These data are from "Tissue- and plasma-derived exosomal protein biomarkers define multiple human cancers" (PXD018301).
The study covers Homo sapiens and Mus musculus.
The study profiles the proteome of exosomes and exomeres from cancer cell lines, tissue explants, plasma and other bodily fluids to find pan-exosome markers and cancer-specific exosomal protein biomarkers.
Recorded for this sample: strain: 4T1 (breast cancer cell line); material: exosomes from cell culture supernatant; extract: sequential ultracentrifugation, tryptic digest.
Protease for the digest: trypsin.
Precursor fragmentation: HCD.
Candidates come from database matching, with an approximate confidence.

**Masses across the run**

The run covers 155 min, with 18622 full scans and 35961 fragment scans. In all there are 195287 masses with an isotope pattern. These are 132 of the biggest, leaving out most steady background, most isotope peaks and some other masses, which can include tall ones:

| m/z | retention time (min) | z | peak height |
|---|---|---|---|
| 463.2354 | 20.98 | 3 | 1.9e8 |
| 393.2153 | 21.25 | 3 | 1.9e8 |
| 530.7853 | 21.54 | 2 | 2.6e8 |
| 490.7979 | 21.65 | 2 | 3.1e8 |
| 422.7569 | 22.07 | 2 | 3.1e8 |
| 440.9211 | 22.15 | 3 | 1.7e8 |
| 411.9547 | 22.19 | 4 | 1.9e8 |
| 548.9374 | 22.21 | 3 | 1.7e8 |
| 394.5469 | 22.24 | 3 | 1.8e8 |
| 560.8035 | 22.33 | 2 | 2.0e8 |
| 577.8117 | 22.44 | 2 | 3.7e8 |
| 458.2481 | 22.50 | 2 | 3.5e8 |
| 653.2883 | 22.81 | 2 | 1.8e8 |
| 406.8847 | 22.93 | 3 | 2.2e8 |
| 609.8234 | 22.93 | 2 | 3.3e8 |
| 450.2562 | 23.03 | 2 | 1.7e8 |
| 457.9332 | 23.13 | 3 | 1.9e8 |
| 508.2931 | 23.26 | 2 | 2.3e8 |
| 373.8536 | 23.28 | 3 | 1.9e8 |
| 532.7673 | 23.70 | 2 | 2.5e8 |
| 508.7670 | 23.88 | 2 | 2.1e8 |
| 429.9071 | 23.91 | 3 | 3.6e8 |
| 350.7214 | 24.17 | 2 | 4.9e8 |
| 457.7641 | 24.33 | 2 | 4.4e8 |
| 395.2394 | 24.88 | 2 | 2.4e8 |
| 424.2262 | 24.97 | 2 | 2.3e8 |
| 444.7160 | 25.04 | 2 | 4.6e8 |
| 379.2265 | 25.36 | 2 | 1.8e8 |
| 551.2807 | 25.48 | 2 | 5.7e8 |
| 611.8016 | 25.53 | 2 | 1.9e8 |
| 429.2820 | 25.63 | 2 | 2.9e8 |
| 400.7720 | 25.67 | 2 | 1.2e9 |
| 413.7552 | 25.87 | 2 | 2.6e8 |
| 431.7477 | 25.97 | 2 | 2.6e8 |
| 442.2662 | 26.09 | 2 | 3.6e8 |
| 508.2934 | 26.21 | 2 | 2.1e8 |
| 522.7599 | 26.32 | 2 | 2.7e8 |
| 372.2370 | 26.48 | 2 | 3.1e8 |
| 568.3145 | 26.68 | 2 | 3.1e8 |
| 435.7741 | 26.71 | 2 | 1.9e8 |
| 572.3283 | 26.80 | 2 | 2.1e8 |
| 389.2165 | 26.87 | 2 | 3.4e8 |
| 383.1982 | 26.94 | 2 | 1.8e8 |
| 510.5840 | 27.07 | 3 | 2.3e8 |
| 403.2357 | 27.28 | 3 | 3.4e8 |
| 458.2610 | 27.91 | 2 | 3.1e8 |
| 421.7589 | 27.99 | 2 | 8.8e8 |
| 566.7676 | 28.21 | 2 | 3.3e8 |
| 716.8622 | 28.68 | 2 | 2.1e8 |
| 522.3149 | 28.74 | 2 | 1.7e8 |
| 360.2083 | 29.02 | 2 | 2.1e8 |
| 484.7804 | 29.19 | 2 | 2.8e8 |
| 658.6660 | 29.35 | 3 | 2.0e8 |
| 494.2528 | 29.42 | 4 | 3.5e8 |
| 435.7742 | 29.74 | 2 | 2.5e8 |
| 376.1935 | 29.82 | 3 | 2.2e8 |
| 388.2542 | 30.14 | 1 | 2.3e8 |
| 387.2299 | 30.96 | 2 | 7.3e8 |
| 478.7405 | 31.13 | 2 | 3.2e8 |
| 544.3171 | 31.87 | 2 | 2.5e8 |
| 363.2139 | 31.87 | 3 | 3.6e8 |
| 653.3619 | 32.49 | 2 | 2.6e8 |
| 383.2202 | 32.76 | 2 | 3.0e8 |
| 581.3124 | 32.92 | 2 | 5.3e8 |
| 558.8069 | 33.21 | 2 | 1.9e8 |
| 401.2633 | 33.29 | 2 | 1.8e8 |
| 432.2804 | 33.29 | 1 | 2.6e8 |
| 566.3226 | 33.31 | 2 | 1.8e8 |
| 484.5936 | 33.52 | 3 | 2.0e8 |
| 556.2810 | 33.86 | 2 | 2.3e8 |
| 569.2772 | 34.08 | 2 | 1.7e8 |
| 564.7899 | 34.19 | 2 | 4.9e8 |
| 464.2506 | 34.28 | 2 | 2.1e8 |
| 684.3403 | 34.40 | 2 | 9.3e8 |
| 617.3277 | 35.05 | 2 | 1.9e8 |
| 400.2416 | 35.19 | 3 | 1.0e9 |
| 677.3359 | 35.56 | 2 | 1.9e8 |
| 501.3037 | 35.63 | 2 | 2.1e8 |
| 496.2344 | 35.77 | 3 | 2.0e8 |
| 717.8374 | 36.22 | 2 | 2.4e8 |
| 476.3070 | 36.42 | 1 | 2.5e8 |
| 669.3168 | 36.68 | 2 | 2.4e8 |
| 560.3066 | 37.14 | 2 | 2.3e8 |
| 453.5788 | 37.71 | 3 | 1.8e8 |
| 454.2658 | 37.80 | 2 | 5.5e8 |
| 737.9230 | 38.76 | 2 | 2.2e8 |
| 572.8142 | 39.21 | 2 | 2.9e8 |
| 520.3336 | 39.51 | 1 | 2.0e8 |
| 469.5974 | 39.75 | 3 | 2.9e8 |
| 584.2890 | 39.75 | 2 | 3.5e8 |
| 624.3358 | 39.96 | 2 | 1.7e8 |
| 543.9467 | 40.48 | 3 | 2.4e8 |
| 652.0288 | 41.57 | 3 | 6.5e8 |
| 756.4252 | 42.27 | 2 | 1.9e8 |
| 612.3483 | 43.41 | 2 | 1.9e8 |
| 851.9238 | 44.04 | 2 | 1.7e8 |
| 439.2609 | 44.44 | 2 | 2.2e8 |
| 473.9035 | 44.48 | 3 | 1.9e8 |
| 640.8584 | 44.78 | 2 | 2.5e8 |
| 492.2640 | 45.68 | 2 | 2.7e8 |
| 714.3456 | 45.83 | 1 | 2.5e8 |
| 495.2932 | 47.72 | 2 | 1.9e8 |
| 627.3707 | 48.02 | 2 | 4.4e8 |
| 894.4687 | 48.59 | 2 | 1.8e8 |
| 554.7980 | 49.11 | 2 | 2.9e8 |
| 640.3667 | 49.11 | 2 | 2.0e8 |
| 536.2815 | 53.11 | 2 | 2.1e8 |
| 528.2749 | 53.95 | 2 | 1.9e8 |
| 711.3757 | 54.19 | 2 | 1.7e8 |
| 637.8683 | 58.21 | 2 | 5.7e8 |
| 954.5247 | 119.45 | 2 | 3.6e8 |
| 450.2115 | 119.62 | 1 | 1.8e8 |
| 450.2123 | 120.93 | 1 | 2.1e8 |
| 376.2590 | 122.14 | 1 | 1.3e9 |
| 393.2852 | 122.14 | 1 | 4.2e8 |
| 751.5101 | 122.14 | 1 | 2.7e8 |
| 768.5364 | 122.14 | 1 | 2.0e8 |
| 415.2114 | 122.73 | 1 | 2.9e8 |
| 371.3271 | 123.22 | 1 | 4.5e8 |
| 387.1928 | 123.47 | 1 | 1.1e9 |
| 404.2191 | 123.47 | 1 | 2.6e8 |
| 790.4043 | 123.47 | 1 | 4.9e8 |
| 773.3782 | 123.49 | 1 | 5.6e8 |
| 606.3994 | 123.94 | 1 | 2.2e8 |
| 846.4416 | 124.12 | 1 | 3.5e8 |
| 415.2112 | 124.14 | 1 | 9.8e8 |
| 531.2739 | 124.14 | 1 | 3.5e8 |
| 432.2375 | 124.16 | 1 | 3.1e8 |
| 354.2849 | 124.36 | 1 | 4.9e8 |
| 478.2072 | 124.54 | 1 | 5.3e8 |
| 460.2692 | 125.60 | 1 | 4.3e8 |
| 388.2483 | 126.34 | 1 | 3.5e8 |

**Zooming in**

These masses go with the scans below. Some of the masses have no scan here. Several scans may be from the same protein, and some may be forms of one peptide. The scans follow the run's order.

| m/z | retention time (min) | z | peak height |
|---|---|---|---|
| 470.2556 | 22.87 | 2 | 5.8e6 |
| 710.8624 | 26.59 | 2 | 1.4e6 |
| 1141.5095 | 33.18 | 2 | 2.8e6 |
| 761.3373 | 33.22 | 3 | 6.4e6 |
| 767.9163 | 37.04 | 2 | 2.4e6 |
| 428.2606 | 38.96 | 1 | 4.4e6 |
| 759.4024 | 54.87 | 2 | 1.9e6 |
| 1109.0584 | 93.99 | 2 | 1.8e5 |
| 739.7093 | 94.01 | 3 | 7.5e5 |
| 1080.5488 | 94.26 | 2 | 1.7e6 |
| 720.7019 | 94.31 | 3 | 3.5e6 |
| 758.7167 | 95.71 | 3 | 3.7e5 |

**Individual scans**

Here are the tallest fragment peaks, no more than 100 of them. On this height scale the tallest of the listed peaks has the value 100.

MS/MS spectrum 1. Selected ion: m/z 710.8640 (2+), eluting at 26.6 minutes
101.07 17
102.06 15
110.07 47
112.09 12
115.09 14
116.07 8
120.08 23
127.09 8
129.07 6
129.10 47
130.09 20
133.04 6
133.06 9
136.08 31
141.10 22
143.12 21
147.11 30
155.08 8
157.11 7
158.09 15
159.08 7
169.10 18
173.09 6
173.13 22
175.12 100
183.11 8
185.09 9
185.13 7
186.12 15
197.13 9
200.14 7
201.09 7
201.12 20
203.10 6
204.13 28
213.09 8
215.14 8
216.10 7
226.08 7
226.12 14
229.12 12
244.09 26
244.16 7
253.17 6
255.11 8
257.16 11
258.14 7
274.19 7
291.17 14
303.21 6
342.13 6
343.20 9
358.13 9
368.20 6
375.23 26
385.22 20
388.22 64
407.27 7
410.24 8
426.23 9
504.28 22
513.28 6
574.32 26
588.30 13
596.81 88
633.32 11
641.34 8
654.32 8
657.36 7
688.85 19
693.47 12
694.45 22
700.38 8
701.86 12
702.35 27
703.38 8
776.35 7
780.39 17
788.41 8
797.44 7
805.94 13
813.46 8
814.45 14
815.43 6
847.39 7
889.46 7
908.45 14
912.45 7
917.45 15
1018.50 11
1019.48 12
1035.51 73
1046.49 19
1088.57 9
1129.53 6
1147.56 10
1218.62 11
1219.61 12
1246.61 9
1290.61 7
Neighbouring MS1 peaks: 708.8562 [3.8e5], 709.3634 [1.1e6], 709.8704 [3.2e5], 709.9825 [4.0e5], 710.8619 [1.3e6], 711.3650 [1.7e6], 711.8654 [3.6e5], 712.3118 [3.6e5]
Fragment matches:
175.12: y1 +R
274.19: y2 +V
375.23: y3 +T
504.28: y4 +E
633.32: y5 +E
780.39: y6 +F
908.45: y7 +Q
596.81: y9 2+ +RQ
654.32: y10 2+ +D
229.12: b2 +ID
385.22: b3 +R
513.28: b4 +Q
641.34: b5 +Q
788.41: b6 +F
917.45: b7 +E
1046.49: b8 +E
1246.61: b10 +TV
157.11: y1-H2O
158.09: y1-NH3
257.16: y2-NH3
1018.50: y8-H2O
1019.48: y8-NH3
588.30: y9-NH3 2+
1290.61: y10-NH3
368.20: b3-NH3
1129.53: b9-H2O
201.12: a2
1218.62: a10
701.86: prec-H2O 2+
702.35: prec-NH3 2+
101.07: immonium Q
102.06: immonium E
112.09: immonium R-NH3
120.08: immonium F
Best match: IDRQQFEETVR
Confidence: 99%
From: Golgin subfamily A member 7 (Golga7, Q91W53)

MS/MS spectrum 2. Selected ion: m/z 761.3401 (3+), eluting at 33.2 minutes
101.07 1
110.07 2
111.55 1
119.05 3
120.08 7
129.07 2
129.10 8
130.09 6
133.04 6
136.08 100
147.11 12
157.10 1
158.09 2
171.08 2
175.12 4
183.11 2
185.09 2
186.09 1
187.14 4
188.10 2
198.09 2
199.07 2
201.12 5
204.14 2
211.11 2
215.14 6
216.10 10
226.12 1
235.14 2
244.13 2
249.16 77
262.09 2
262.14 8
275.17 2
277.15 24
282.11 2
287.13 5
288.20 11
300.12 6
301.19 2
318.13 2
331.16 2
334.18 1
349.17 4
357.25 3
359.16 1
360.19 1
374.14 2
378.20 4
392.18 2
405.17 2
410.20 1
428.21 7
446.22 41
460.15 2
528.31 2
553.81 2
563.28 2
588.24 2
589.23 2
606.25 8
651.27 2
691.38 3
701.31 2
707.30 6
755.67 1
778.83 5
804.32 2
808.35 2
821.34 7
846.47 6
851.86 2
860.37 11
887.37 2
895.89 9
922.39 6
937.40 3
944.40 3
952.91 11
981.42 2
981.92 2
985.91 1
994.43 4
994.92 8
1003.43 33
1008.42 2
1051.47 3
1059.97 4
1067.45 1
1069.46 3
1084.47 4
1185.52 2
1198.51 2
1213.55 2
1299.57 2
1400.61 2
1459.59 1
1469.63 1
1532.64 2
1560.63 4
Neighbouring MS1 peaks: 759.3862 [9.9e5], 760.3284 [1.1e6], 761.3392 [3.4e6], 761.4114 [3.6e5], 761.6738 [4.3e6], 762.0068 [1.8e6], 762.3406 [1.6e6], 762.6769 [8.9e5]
Fragment matches:
147.11: y1 +K
262.14: y2 +D
349.17: y3 +S
446.22: y4 +P
606.25: y5 +C(cam)
707.30: y6 +T
821.34: y7 +N
922.39: y8 +T
1069.46: y9 +F
1198.51: y10 +E
1469.63: y12 +RD
778.83: y13 2+ +S
860.37: y14 2+ +Y
895.89: y15 2+ +A
952.91: y16 2+ +N
1003.43: y17 2+ +T
1059.97: y18 2+ +L
277.15: b2 +YL
378.20: b3 +T
563.28: b5 +NA
1213.55: b10
129.10: y1-H2O
130.09: y1-NH3
244.13: y2-H2O
331.16: y3-H2O
428.21: y4-H2O
588.24: y5-H2O
589.23: y5-NH3
804.32: y7-NH3
851.86: y14-NH3 2+
887.37: y15-NH3 2+
944.40: y16-NH3 2+
994.43: y17-H2O 2+
994.92: y17-NH3 2+
360.19: b3-H2O
249.16: a2
755.67: prec-NH3 3+
157.10: PS-CO internal
158.09: NA-CO internal
185.09: PS internal
186.09: NA internal
187.14: LT-CO internal
188.10: TN-CO internal
198.09: TN-H2O internal
215.14: LT internal
216.10: TN internal
262.09: TC(cam) internal
282.11: PSD-H2O internal
287.13: TNA internal
300.12: PSD internal
460.15: C(cam)PSD internal
120.08: immonium F
133.04: immonium C(cam)
136.08: immonium Y
Best match: YLTNAYSRDEFTNTC(cam)PSDK
Confidence: 99%
From: Chloride intracellular channel protein 4 (Clic4, Q9QYB1)

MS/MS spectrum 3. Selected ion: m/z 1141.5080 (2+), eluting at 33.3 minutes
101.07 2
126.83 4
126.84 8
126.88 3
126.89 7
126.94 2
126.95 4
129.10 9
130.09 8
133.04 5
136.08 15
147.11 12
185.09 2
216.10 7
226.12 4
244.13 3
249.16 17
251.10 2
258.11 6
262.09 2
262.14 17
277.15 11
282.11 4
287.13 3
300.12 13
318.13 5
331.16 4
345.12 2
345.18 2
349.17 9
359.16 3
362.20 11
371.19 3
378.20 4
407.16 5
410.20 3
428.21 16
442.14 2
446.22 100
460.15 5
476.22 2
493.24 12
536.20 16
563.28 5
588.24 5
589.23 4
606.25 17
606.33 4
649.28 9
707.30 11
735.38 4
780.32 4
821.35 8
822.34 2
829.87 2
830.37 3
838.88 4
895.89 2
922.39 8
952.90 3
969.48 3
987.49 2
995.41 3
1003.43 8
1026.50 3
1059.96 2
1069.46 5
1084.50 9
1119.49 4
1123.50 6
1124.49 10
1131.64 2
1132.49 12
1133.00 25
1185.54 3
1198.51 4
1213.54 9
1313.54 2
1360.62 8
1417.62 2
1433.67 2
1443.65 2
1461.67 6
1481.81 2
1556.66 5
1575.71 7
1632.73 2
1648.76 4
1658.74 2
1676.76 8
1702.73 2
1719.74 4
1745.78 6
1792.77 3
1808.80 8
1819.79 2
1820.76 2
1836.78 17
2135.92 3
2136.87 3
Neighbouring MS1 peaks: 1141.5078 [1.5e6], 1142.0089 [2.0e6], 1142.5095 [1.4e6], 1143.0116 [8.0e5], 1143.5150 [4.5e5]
Same neutral mass as scan 2, in a different charge state and at about the same time. The peaks in common include scan 2's y7, y8, y9, y10, y15 2+, y16 2+, y17 2+ and y18 2+.
Fragment matches:
147.11: y1 +K
262.14: y2 +D
349.17: y3 +S
446.22: y4 +P
606.25: y5 +C(cam)
707.30: y6 +T
821.35: y7 +N
922.39: y8 +T
1069.46: y9 +F
1198.51: y10 +E
1313.54: y11 +D
1556.66: y13 +SR
1719.74: y14 +Y
895.89: y15 2+ +A
952.90: y16 2+ +N
1003.43: y17 2+ +T
1059.96: y18 2+ +L
277.15: b2 +YL
378.20: b3 +T
563.28: b5 +NA
969.48: b8 +YSR
1084.50: b9 +D
1213.54: b10 +E
1360.62: b11 +F
1461.67: b12 +T
1575.71: b13 +N
1676.76: b14 +T
838.88: b14 2+
1836.78: b15 +C(cam)
129.10: y1-H2O
130.09: y1-NH3
244.13: y2-H2O
331.16: y3-H2O
428.21: y4-H2O
588.24: y5-H2O
589.23: y5-NH3
1443.65: b12-H2O
1658.74: b14-H2O
829.87: b14-H2O 2+
830.37: b14-NH3 2+
249.16: a2
1433.67: a12
1648.76: a14
1808.80: a15
1132.49: prec-H2O 2+
1133.00: prec-NH3 2+
185.09: PS internal
216.10: TN internal
251.10: YS internal
262.09: TC(cam) internal
282.11: PSD-H2O internal
287.13: TNA internal
300.12: PSD internal
345.12: C(cam)PS internal
460.15: C(cam)PSD internal
133.04: immonium C(cam)
136.08: immonium Y
Best match: YLTNAYSRDEFTNTC(cam)PSDK
Confidence: 99%
From: Chloride intracellular channel protein 4 (Clic4, Q9QYB1)

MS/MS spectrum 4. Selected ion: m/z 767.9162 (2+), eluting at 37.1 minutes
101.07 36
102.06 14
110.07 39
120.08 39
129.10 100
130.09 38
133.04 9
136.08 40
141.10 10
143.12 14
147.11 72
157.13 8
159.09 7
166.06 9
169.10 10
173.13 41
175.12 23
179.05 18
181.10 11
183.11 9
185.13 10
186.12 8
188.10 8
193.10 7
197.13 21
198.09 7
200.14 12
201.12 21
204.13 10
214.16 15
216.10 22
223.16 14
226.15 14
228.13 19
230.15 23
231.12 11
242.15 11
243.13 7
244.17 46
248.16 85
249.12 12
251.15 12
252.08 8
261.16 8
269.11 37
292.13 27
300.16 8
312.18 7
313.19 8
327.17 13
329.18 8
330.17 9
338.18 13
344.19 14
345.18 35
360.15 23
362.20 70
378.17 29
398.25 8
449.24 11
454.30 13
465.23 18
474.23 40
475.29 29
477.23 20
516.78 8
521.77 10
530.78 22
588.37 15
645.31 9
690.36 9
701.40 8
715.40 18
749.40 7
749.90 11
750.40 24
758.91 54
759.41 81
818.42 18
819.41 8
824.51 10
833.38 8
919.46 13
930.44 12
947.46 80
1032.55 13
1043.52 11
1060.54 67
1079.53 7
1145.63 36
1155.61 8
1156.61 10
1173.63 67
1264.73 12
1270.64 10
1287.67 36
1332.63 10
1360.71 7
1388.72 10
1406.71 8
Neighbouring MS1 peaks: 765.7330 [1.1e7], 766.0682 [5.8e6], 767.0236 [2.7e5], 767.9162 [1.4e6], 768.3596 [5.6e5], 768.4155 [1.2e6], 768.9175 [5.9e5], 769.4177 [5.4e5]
Fragment matches:
147.11: y1 +K
248.16: y2 +T
362.20: y3 +N
475.29: y4 +L
588.37: y5 +L
242.15: b2 +QL
398.25: b3 +R
690.36: b5 +EY
818.42: b6 +Q
947.46: b7 +E
474.23: b7 2+
1060.54: b8 +L
530.78: b8 2+
1173.63: b9 +L
1287.67: b10 +N
1388.72: b11 +T
129.10: y1-H2O
130.09: y1-NH3
230.15: y2-H2O
344.19: y3-H2O
345.18: y3-NH3
930.44: b7-NH3
465.23: b7-H2O 2+
1043.52: b8-NH3
521.77: b8-H2O 2+
1155.61: b9-H2O
1156.61: b9-NH3
1270.64: b10-NH3
101.07: a1
214.16: a2
919.46: a7
1032.55: a8
1145.63: a9
758.91: prec-H2O 2+
759.41: prec-NH3 2+
188.10: NT-CO internal
198.09: NT-H2O internal
200.14: LN-CO internal
216.10: NT internal
228.13: LN internal
243.13: EL internal
292.13: YQ internal
329.18: LNT internal
102.06: immonium E
136.08: immonium Y
Best match: QLREYQELLNTK
Confidence: 99%
From: Keratin, type II cytoskeletal 7 (Krt7, Q9DCV7) (or a close relative)

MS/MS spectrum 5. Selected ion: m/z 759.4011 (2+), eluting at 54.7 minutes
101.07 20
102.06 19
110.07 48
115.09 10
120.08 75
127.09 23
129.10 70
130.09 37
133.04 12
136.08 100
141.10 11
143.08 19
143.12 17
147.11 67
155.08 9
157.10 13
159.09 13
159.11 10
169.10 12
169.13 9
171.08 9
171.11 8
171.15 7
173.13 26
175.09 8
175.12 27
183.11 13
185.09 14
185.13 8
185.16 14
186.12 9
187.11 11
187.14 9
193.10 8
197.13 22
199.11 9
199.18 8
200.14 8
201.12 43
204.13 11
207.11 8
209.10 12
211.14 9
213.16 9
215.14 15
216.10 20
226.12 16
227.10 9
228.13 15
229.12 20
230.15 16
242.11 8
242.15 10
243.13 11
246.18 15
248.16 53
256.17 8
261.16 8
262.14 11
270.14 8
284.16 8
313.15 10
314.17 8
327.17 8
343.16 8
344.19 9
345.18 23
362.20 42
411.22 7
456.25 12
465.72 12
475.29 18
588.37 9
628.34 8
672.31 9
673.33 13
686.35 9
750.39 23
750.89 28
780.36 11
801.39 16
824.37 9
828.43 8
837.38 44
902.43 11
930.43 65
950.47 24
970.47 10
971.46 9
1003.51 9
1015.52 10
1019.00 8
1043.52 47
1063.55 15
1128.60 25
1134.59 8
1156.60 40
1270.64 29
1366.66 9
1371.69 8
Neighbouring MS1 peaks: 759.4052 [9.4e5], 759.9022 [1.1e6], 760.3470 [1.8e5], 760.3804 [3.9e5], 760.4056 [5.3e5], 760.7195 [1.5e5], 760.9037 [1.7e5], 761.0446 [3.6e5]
Compared with scan 4, the neutral mass is about 17.03 Da lighter. The peaks in common include that scan's y1, y2, y3, y4 and y5. Moved by the same mass, divided by the ion's charge: that scan's b5 to 673.33, b6 to 801.39, b7 to 930.43, b7 2+ to 465.72, b8 to 1043.52.
Fragment matches:
147.11: y1 +K
248.16: y2 +T
362.20: y3 +N
475.29: y4 +L
588.37: y5 +L
673.33: b5
801.39: b6 +Q
930.43: b7 +E
465.72: b7 2+
1043.52: b8 +L
1156.60: b9 +L
1270.64: b10 +N
1371.69: b11 +T
686.35: b11 2+
129.10: y1-H2O
130.09: y1-NH3
230.15: y2-H2O
344.19: y3-H2O
345.18: y3-NH3
207.11: b2-H2O
197.13: a2
902.43: a7
1015.52: a8
1128.60: a9
750.39: prec-H2O 2+
750.89: prec-NH3 2+
101.07: immonium Q
102.06: immonium E
136.08: immonium Y
Best match: (pyro)-QLREYQELLNTK
Confidence: 99%
From: Keratin, type II cytoskeletal 7 (Krt7, Q9DCV7) (or a close relative)

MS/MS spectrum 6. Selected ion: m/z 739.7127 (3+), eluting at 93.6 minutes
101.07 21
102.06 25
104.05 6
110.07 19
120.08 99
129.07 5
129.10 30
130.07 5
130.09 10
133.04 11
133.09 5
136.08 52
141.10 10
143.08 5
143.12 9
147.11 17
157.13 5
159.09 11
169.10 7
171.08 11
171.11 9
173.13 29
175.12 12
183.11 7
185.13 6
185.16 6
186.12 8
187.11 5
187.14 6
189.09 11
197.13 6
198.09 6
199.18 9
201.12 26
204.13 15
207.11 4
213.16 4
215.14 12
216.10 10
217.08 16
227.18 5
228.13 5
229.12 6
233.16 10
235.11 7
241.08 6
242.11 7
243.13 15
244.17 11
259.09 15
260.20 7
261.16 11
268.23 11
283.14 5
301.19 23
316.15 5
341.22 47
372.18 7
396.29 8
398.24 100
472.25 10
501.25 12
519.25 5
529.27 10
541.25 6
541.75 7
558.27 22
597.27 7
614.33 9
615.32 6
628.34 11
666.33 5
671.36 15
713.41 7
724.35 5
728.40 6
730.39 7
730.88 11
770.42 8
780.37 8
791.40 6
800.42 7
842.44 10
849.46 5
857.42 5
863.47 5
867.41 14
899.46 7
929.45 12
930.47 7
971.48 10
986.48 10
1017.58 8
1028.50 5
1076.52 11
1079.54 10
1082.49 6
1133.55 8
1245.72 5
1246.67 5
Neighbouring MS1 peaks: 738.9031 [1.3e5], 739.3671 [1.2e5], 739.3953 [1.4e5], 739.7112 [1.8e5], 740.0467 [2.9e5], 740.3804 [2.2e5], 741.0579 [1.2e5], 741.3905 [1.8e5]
Fragment matches:
147.11: y1 +K
244.17: y2 +P
341.22: y3 +P
171.11: y3 2+
501.25: y4 +C(cam)
614.33: y5 +L
713.41: y6 +V
842.44: y7 +E
971.48: y8 +E
217.08: b2 +TD
316.15: b3 +V
615.32: b5 +NK(cam)
728.40: b6 +I
857.42: b7 +E
986.48: b8 +E
1133.55: b9 +F
129.10: y1-H2O
130.09: y1-NH3
558.27: b9-H2O 2+
189.09: a2
372.18: IEE internal
519.25: IEEF internal
102.06: immonium E
120.08: immonium F
133.04: immonium C(cam)
Best match: TDVNK(cam)IEEFLEEVLC(cam)PPK
Confidence: 50%
Competing matches: TDVNKIEEFLEEVLC(cam)PPK(cam), 5%; TDVNKIEE(cam)FLEEVLC(cam)PPK, 5%
From: Chloride intracellular channel protein 4 (Clic4, Q9QYB1), if the peptide is right

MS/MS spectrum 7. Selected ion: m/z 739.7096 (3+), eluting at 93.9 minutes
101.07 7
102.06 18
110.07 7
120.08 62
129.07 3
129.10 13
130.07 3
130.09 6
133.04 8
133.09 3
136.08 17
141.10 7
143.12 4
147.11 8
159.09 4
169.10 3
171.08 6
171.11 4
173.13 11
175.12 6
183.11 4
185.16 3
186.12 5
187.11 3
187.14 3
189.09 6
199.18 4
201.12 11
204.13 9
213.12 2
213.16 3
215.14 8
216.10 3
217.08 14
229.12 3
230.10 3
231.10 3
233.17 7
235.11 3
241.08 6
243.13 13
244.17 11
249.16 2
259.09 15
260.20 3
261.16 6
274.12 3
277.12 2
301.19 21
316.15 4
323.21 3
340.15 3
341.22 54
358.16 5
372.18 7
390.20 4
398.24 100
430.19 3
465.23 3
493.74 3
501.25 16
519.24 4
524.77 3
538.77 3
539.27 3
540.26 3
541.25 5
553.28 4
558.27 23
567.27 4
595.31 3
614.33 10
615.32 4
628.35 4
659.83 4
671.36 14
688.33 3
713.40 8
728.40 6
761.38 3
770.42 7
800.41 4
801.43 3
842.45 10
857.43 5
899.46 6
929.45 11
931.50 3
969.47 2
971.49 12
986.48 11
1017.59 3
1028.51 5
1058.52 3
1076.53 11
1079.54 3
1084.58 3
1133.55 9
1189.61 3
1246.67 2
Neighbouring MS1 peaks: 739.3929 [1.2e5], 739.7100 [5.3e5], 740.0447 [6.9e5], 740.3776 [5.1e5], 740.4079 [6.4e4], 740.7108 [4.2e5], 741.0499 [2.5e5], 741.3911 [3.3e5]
Fragment matches:
147.11: y1 +K
244.17: y2 +P
341.22: y3 +P
171.11: y3 2+
501.25: y4 +C(cam)
614.33: y5 +L
713.40: y6 +V
842.45: y7 +E
971.49: y8 +E
1084.58: y9 +L
217.08: b2 +TD
316.15: b3 +V
430.19: b4 +N
728.40: b6 +K(cam)I
857.43: b7 +E
986.48: b8 +E
493.74: b8 2+
1133.55: b9 +F
567.27: b9 2+
688.33: b11 2+ +LE
129.10: y1-H2O
130.09: y1-NH3
323.21: y3-H2O
558.27: b9-H2O 2+
189.09: a2
340.15: EEV-H2O internal
358.16: EEV internal
372.18: IEE internal
390.20: EFL internal
519.24: IEEF internal
102.06: immonium E
120.08: immonium F
133.04: immonium C(cam)
Best match: TDVNK(cam)IEEFLEEVLC(cam)PPK
Confidence: 35%
Competing matches: TDVNKIEEFLEE(cam)VLC(cam)PPK, 20%; TDVNKIEEFLE(cam)EVLC(cam)PPK, 10%; TDVNKIEEFLEEVLC(cam)PPK(cam), 5%
From: Chloride intracellular channel protein 4 (Clic4, Q9QYB1), if the peptide is right

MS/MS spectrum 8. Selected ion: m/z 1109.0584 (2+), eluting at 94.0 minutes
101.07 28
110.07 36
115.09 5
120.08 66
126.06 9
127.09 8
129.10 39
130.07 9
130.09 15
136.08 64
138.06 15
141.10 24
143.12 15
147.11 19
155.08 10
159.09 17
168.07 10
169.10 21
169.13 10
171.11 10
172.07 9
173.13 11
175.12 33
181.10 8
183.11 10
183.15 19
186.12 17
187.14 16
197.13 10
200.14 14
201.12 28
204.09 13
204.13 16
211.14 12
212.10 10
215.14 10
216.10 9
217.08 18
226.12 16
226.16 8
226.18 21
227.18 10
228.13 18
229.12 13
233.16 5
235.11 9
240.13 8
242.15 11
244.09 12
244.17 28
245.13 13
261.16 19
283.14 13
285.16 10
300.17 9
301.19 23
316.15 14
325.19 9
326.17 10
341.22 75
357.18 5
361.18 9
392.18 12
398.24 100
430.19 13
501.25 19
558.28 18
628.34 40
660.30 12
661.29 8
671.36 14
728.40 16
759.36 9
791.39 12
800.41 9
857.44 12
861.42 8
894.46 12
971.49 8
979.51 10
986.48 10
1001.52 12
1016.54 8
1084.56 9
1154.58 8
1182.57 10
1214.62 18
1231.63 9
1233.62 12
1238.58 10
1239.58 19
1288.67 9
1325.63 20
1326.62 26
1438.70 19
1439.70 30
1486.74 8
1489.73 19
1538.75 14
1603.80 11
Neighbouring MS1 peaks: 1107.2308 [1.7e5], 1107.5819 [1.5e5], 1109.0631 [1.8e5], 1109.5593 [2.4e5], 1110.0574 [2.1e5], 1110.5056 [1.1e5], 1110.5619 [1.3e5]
Fragment matches:
147.11: y1 +K
244.17: y2 +P
341.22: y3 +P
501.25: y4 +C(cam)
971.49: y8
1489.73: y12
217.08: b2 +TD
316.15: b3 +V
430.19: b4 +N
728.40: b6 +K(cam)I
857.44: b7 +E
986.48: b8 +E
1603.80: b13
129.10: y1-H2O
130.09: y1-NH3
226.16: y2-H2O
1214.62: y10-NH3
558.28: b9-H2O 2+
120.08: immonium F
Best match: TDVNK(cam)IEEFLEEVLC(cam)PPK
Confidence: 75%
From: Chloride intracellular channel protein 4 (Clic4, Q9QYB1), if the peptide is right

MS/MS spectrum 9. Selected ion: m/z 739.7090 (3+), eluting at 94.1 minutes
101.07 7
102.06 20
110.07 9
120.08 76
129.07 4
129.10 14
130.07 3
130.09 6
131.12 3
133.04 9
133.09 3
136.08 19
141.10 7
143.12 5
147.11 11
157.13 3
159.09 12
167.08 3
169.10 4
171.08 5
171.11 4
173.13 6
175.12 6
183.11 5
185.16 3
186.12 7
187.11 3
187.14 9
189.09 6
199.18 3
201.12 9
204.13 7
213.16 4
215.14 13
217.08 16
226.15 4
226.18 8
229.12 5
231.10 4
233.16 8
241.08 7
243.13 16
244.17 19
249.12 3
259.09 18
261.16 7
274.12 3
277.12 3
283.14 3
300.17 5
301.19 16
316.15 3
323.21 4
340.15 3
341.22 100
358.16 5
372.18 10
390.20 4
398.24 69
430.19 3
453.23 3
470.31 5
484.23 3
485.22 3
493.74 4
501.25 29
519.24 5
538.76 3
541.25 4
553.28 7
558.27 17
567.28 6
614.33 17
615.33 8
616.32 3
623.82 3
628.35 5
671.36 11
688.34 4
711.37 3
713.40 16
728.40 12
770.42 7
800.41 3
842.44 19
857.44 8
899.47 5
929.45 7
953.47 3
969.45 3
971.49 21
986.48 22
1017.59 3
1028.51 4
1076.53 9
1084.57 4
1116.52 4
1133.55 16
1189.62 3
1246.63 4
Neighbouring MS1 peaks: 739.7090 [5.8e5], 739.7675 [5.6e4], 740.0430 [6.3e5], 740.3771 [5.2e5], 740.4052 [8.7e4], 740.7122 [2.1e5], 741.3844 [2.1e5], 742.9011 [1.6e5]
Fragment matches:
147.11: y1 +K
244.17: y2 +P
341.22: y3 +P
171.11: y3 2+
501.25: y4 +C(cam)
614.33: y5 +L
713.40: y6 +V
842.44: y7 +E
971.49: y8 +E
1084.57: y9 +L
616.32: y10 2+ +F
217.08: b2 +TD
316.15: b3 +V
728.40: b6 +NK(cam)I
857.44: b7 +E
986.48: b8 +E
493.74: b8 2+
1133.55: b9 +F
567.28: b9 2+
1246.63: b10 +L
623.82: b10 2+
688.34: b11 2+ +E
129.10: y1-H2O
130.09: y1-NH3
226.15: y2-H2O
323.21: y3-H2O
484.23: y4-NH3
953.47: y8-H2O
711.37: b6-NH3
969.45: b8-NH3
1116.52: b9-NH3
558.27: b9-H2O 2+
189.09: a2
185.16: VL-CO internal
201.12: EV-CO internal
213.16: VL internal
215.14: IE-CO internal
229.12: EV internal
231.10: EE-CO internal
233.16: FL-CO internal
241.08: EE-H2O internal
243.13: IE internal
249.12: EF-CO internal
259.09: EE internal
261.16: FL internal
274.12: LC(cam) internal
277.12: EF internal
300.17: NK(cam) internal
340.15: EEV-H2O internal
358.16: EEV internal
372.18: IEE internal
390.20: EFL internal
519.24: IEEF internal
102.06: immonium E
120.08: immonium F
133.04: immonium C(cam)
Best match: TDVNK(cam)IEEFLEEVLC(cam)PPK
Confidence: 70%
From: Chloride intracellular channel protein 4 (Clic4, Q9QYB1), if the peptide is right

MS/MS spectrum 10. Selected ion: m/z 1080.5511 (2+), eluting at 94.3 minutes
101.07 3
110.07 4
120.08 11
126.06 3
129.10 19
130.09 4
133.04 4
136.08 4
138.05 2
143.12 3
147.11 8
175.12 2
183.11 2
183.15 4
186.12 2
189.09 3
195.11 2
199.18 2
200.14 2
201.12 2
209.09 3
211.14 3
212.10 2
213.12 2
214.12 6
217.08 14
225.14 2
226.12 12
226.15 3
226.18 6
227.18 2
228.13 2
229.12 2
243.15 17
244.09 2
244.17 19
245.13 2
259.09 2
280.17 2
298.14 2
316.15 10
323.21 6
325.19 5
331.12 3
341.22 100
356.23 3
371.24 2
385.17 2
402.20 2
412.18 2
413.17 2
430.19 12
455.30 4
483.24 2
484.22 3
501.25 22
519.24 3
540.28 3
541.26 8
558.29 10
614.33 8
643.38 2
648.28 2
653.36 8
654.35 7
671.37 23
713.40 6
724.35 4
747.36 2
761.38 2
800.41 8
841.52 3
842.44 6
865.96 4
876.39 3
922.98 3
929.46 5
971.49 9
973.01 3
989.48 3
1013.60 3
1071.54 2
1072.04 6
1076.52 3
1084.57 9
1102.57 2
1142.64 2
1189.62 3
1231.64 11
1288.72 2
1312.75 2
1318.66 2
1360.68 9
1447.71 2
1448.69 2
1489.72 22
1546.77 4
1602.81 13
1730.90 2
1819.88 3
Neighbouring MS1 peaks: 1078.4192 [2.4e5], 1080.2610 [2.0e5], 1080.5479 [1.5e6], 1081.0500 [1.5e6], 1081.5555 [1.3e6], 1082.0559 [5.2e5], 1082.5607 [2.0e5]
Fragment matches:
147.11: y1 +K
244.17: y2 +P
341.22: y3 +P
501.25: y4 +C(cam)
614.33: y5 +L
713.40: y6 +V
842.44: y7 +E
971.49: y8 +E
1084.57: y9 +L
1231.64: y10 +F
1360.68: y11 +E
1489.72: y12 +E
1602.81: y13 +I
1730.90: y14 +K
865.96: y14 2+
922.98: y15 2+ +N
217.08: b2 +TD
316.15: b3 +V
430.19: b4 +N
558.29: b5 +K
671.37: b6 +I
800.41: b7 +E
929.46: b8 +E
1076.52: b9 +F
1189.62: b10 +L
1318.66: b11 +E
1447.71: b12 +E
724.35: b12 2+
1546.77: b13 +V
1819.88: b15 +LC(cam)
129.10: y1-H2O
130.09: y1-NH3
226.15: y2-H2O
323.21: y3-H2O
483.24: y4-H2O
484.22: y4-NH3
298.14: b3-H2O
412.18: b4-H2O
413.17: b4-NH3
540.28: b5-H2O
541.26: b5-NH3
653.36: b6-H2O
654.35: b6-NH3
189.09: a2
402.20: a4
643.38: a6
1071.54: prec-H2O 2+
1072.04: prec-NH3 2+
186.12: VN-CO internal
195.11: PP internal
201.12: EV-CO internal
214.12: VN internal
229.12: EV internal
243.15: NK internal
259.09: EE internal
356.23: NKI internal
455.30: VNKI internal
519.24: IEEF internal
120.08: immonium F
133.04: immonium C(cam)
Best match: TDVNKIEEFLEEVLC(cam)PPK
Confidence: 99%
From: Chloride intracellular channel protein 4 (Clic4, Q9QYB1)

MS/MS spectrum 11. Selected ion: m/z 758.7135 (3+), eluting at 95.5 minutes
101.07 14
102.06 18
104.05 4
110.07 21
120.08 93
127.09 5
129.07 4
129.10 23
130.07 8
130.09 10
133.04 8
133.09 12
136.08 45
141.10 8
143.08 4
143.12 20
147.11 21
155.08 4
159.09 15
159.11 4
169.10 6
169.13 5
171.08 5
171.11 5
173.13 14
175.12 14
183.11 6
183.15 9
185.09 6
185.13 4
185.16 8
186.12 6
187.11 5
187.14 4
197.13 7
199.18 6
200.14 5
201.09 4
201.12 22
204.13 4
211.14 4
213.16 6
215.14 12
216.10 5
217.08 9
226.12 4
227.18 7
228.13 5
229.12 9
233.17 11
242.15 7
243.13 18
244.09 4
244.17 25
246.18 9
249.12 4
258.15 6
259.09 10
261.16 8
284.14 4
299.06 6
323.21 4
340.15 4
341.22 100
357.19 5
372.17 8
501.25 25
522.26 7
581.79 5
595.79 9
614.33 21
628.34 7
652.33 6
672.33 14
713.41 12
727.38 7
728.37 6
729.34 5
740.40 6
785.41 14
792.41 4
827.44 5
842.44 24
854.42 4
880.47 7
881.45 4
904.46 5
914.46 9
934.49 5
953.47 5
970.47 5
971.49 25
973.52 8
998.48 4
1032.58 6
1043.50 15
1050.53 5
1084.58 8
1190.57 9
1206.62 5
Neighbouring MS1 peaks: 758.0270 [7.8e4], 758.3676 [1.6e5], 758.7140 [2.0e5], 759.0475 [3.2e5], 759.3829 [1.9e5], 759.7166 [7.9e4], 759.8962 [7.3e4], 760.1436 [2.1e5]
Compared with scan 10, the neutral mass is about 114.03 Da heavier. Shared peaks include that scan's y2, y3, y4, y5, y6, y7, y8 and y9. Shifted by that mass: that scan's b5 to 672.33, b6 to 785.41, b7 to 914.46, b8 to 1043.50, b9 to 1190.57.
Fragment matches:
147.11: y1 +K
244.17: y2 +P
341.22: y3 +P
171.11: y3 2+
501.25: y4 +C(cam)
614.33: y5 +L
713.41: y6 +V
842.44: y7 +E
971.49: y8 +E
1084.58: y9 +L
217.08: b2 +TD
672.33: b5 +VNK(glut)
785.41: b6 +I
914.46: b7 +E
1043.50: b8 +E
522.26: b8 2+
1190.57: b9 +F
595.79: b9 2+
652.33: b10 2+ +L
129.10: y1-H2O
130.09: y1-NH3
323.21: y3-H2O
953.47: y8-H2O
185.16: VL-CO internal
201.12: EV-CO internal
213.16: VL internal
215.14: IE-CO internal
229.12: EV internal
233.17: FL-CO internal
243.13: IE internal
261.16: FL internal
102.06: immonium E
120.08: immonium F
133.04: immonium C(cam)
Best match: TDVNK(glut)IEEFLEEVLC(cam)PPK
Confidence: 75%
From: Chloride intracellular channel protein 4 (Clic4, Q9QYB1), if the peptide is right

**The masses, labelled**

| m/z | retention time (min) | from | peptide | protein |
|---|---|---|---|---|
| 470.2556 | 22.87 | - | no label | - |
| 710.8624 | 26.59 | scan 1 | IDRQQFEETVR | Golga7 |
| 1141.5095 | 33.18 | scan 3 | YLTNAYSRDEFTNTC(cam)PSDK | Clic4 |
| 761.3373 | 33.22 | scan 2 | YLTNAYSRDEFTNTC(cam)PSDK | Clic4 |
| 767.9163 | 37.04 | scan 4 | QLREYQELLNTK | Krt7 (or a close relative) |
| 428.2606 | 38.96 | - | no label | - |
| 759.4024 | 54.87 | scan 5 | (pyro)-QLREYQELLNTK | Krt7 (or a close relative) |
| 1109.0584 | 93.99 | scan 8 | TDVNK(cam)IEEFLEEVLC(cam)PPK (uncertain) | Clic4, if the peptide is right |
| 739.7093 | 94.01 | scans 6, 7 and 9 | TDVNK(cam)IEEFLEEVLC(cam)PPK (uncertain) | Clic4, if the peptide is right |
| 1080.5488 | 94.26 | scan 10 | TDVNKIEEFLEEVLC(cam)PPK | Clic4 |
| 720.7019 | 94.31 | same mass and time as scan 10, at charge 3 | TDVNKIEEFLEEVLC(cam)PPK | Clic4 |
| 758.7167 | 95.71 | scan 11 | TDVNK(glut)IEEFLEEVLC(cam)PPK (uncertain) | Clic4, if the peptide is right |

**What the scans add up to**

- Scans 2, 3 and 10: 2 peptides of Chloride intracellular channel protein 4 (Clic4, Q9QYB1). These scans cover residues 86-103 and 220-238 of its 253 residues. Scans 6, 7, 8, 9 and 11 may belong here too.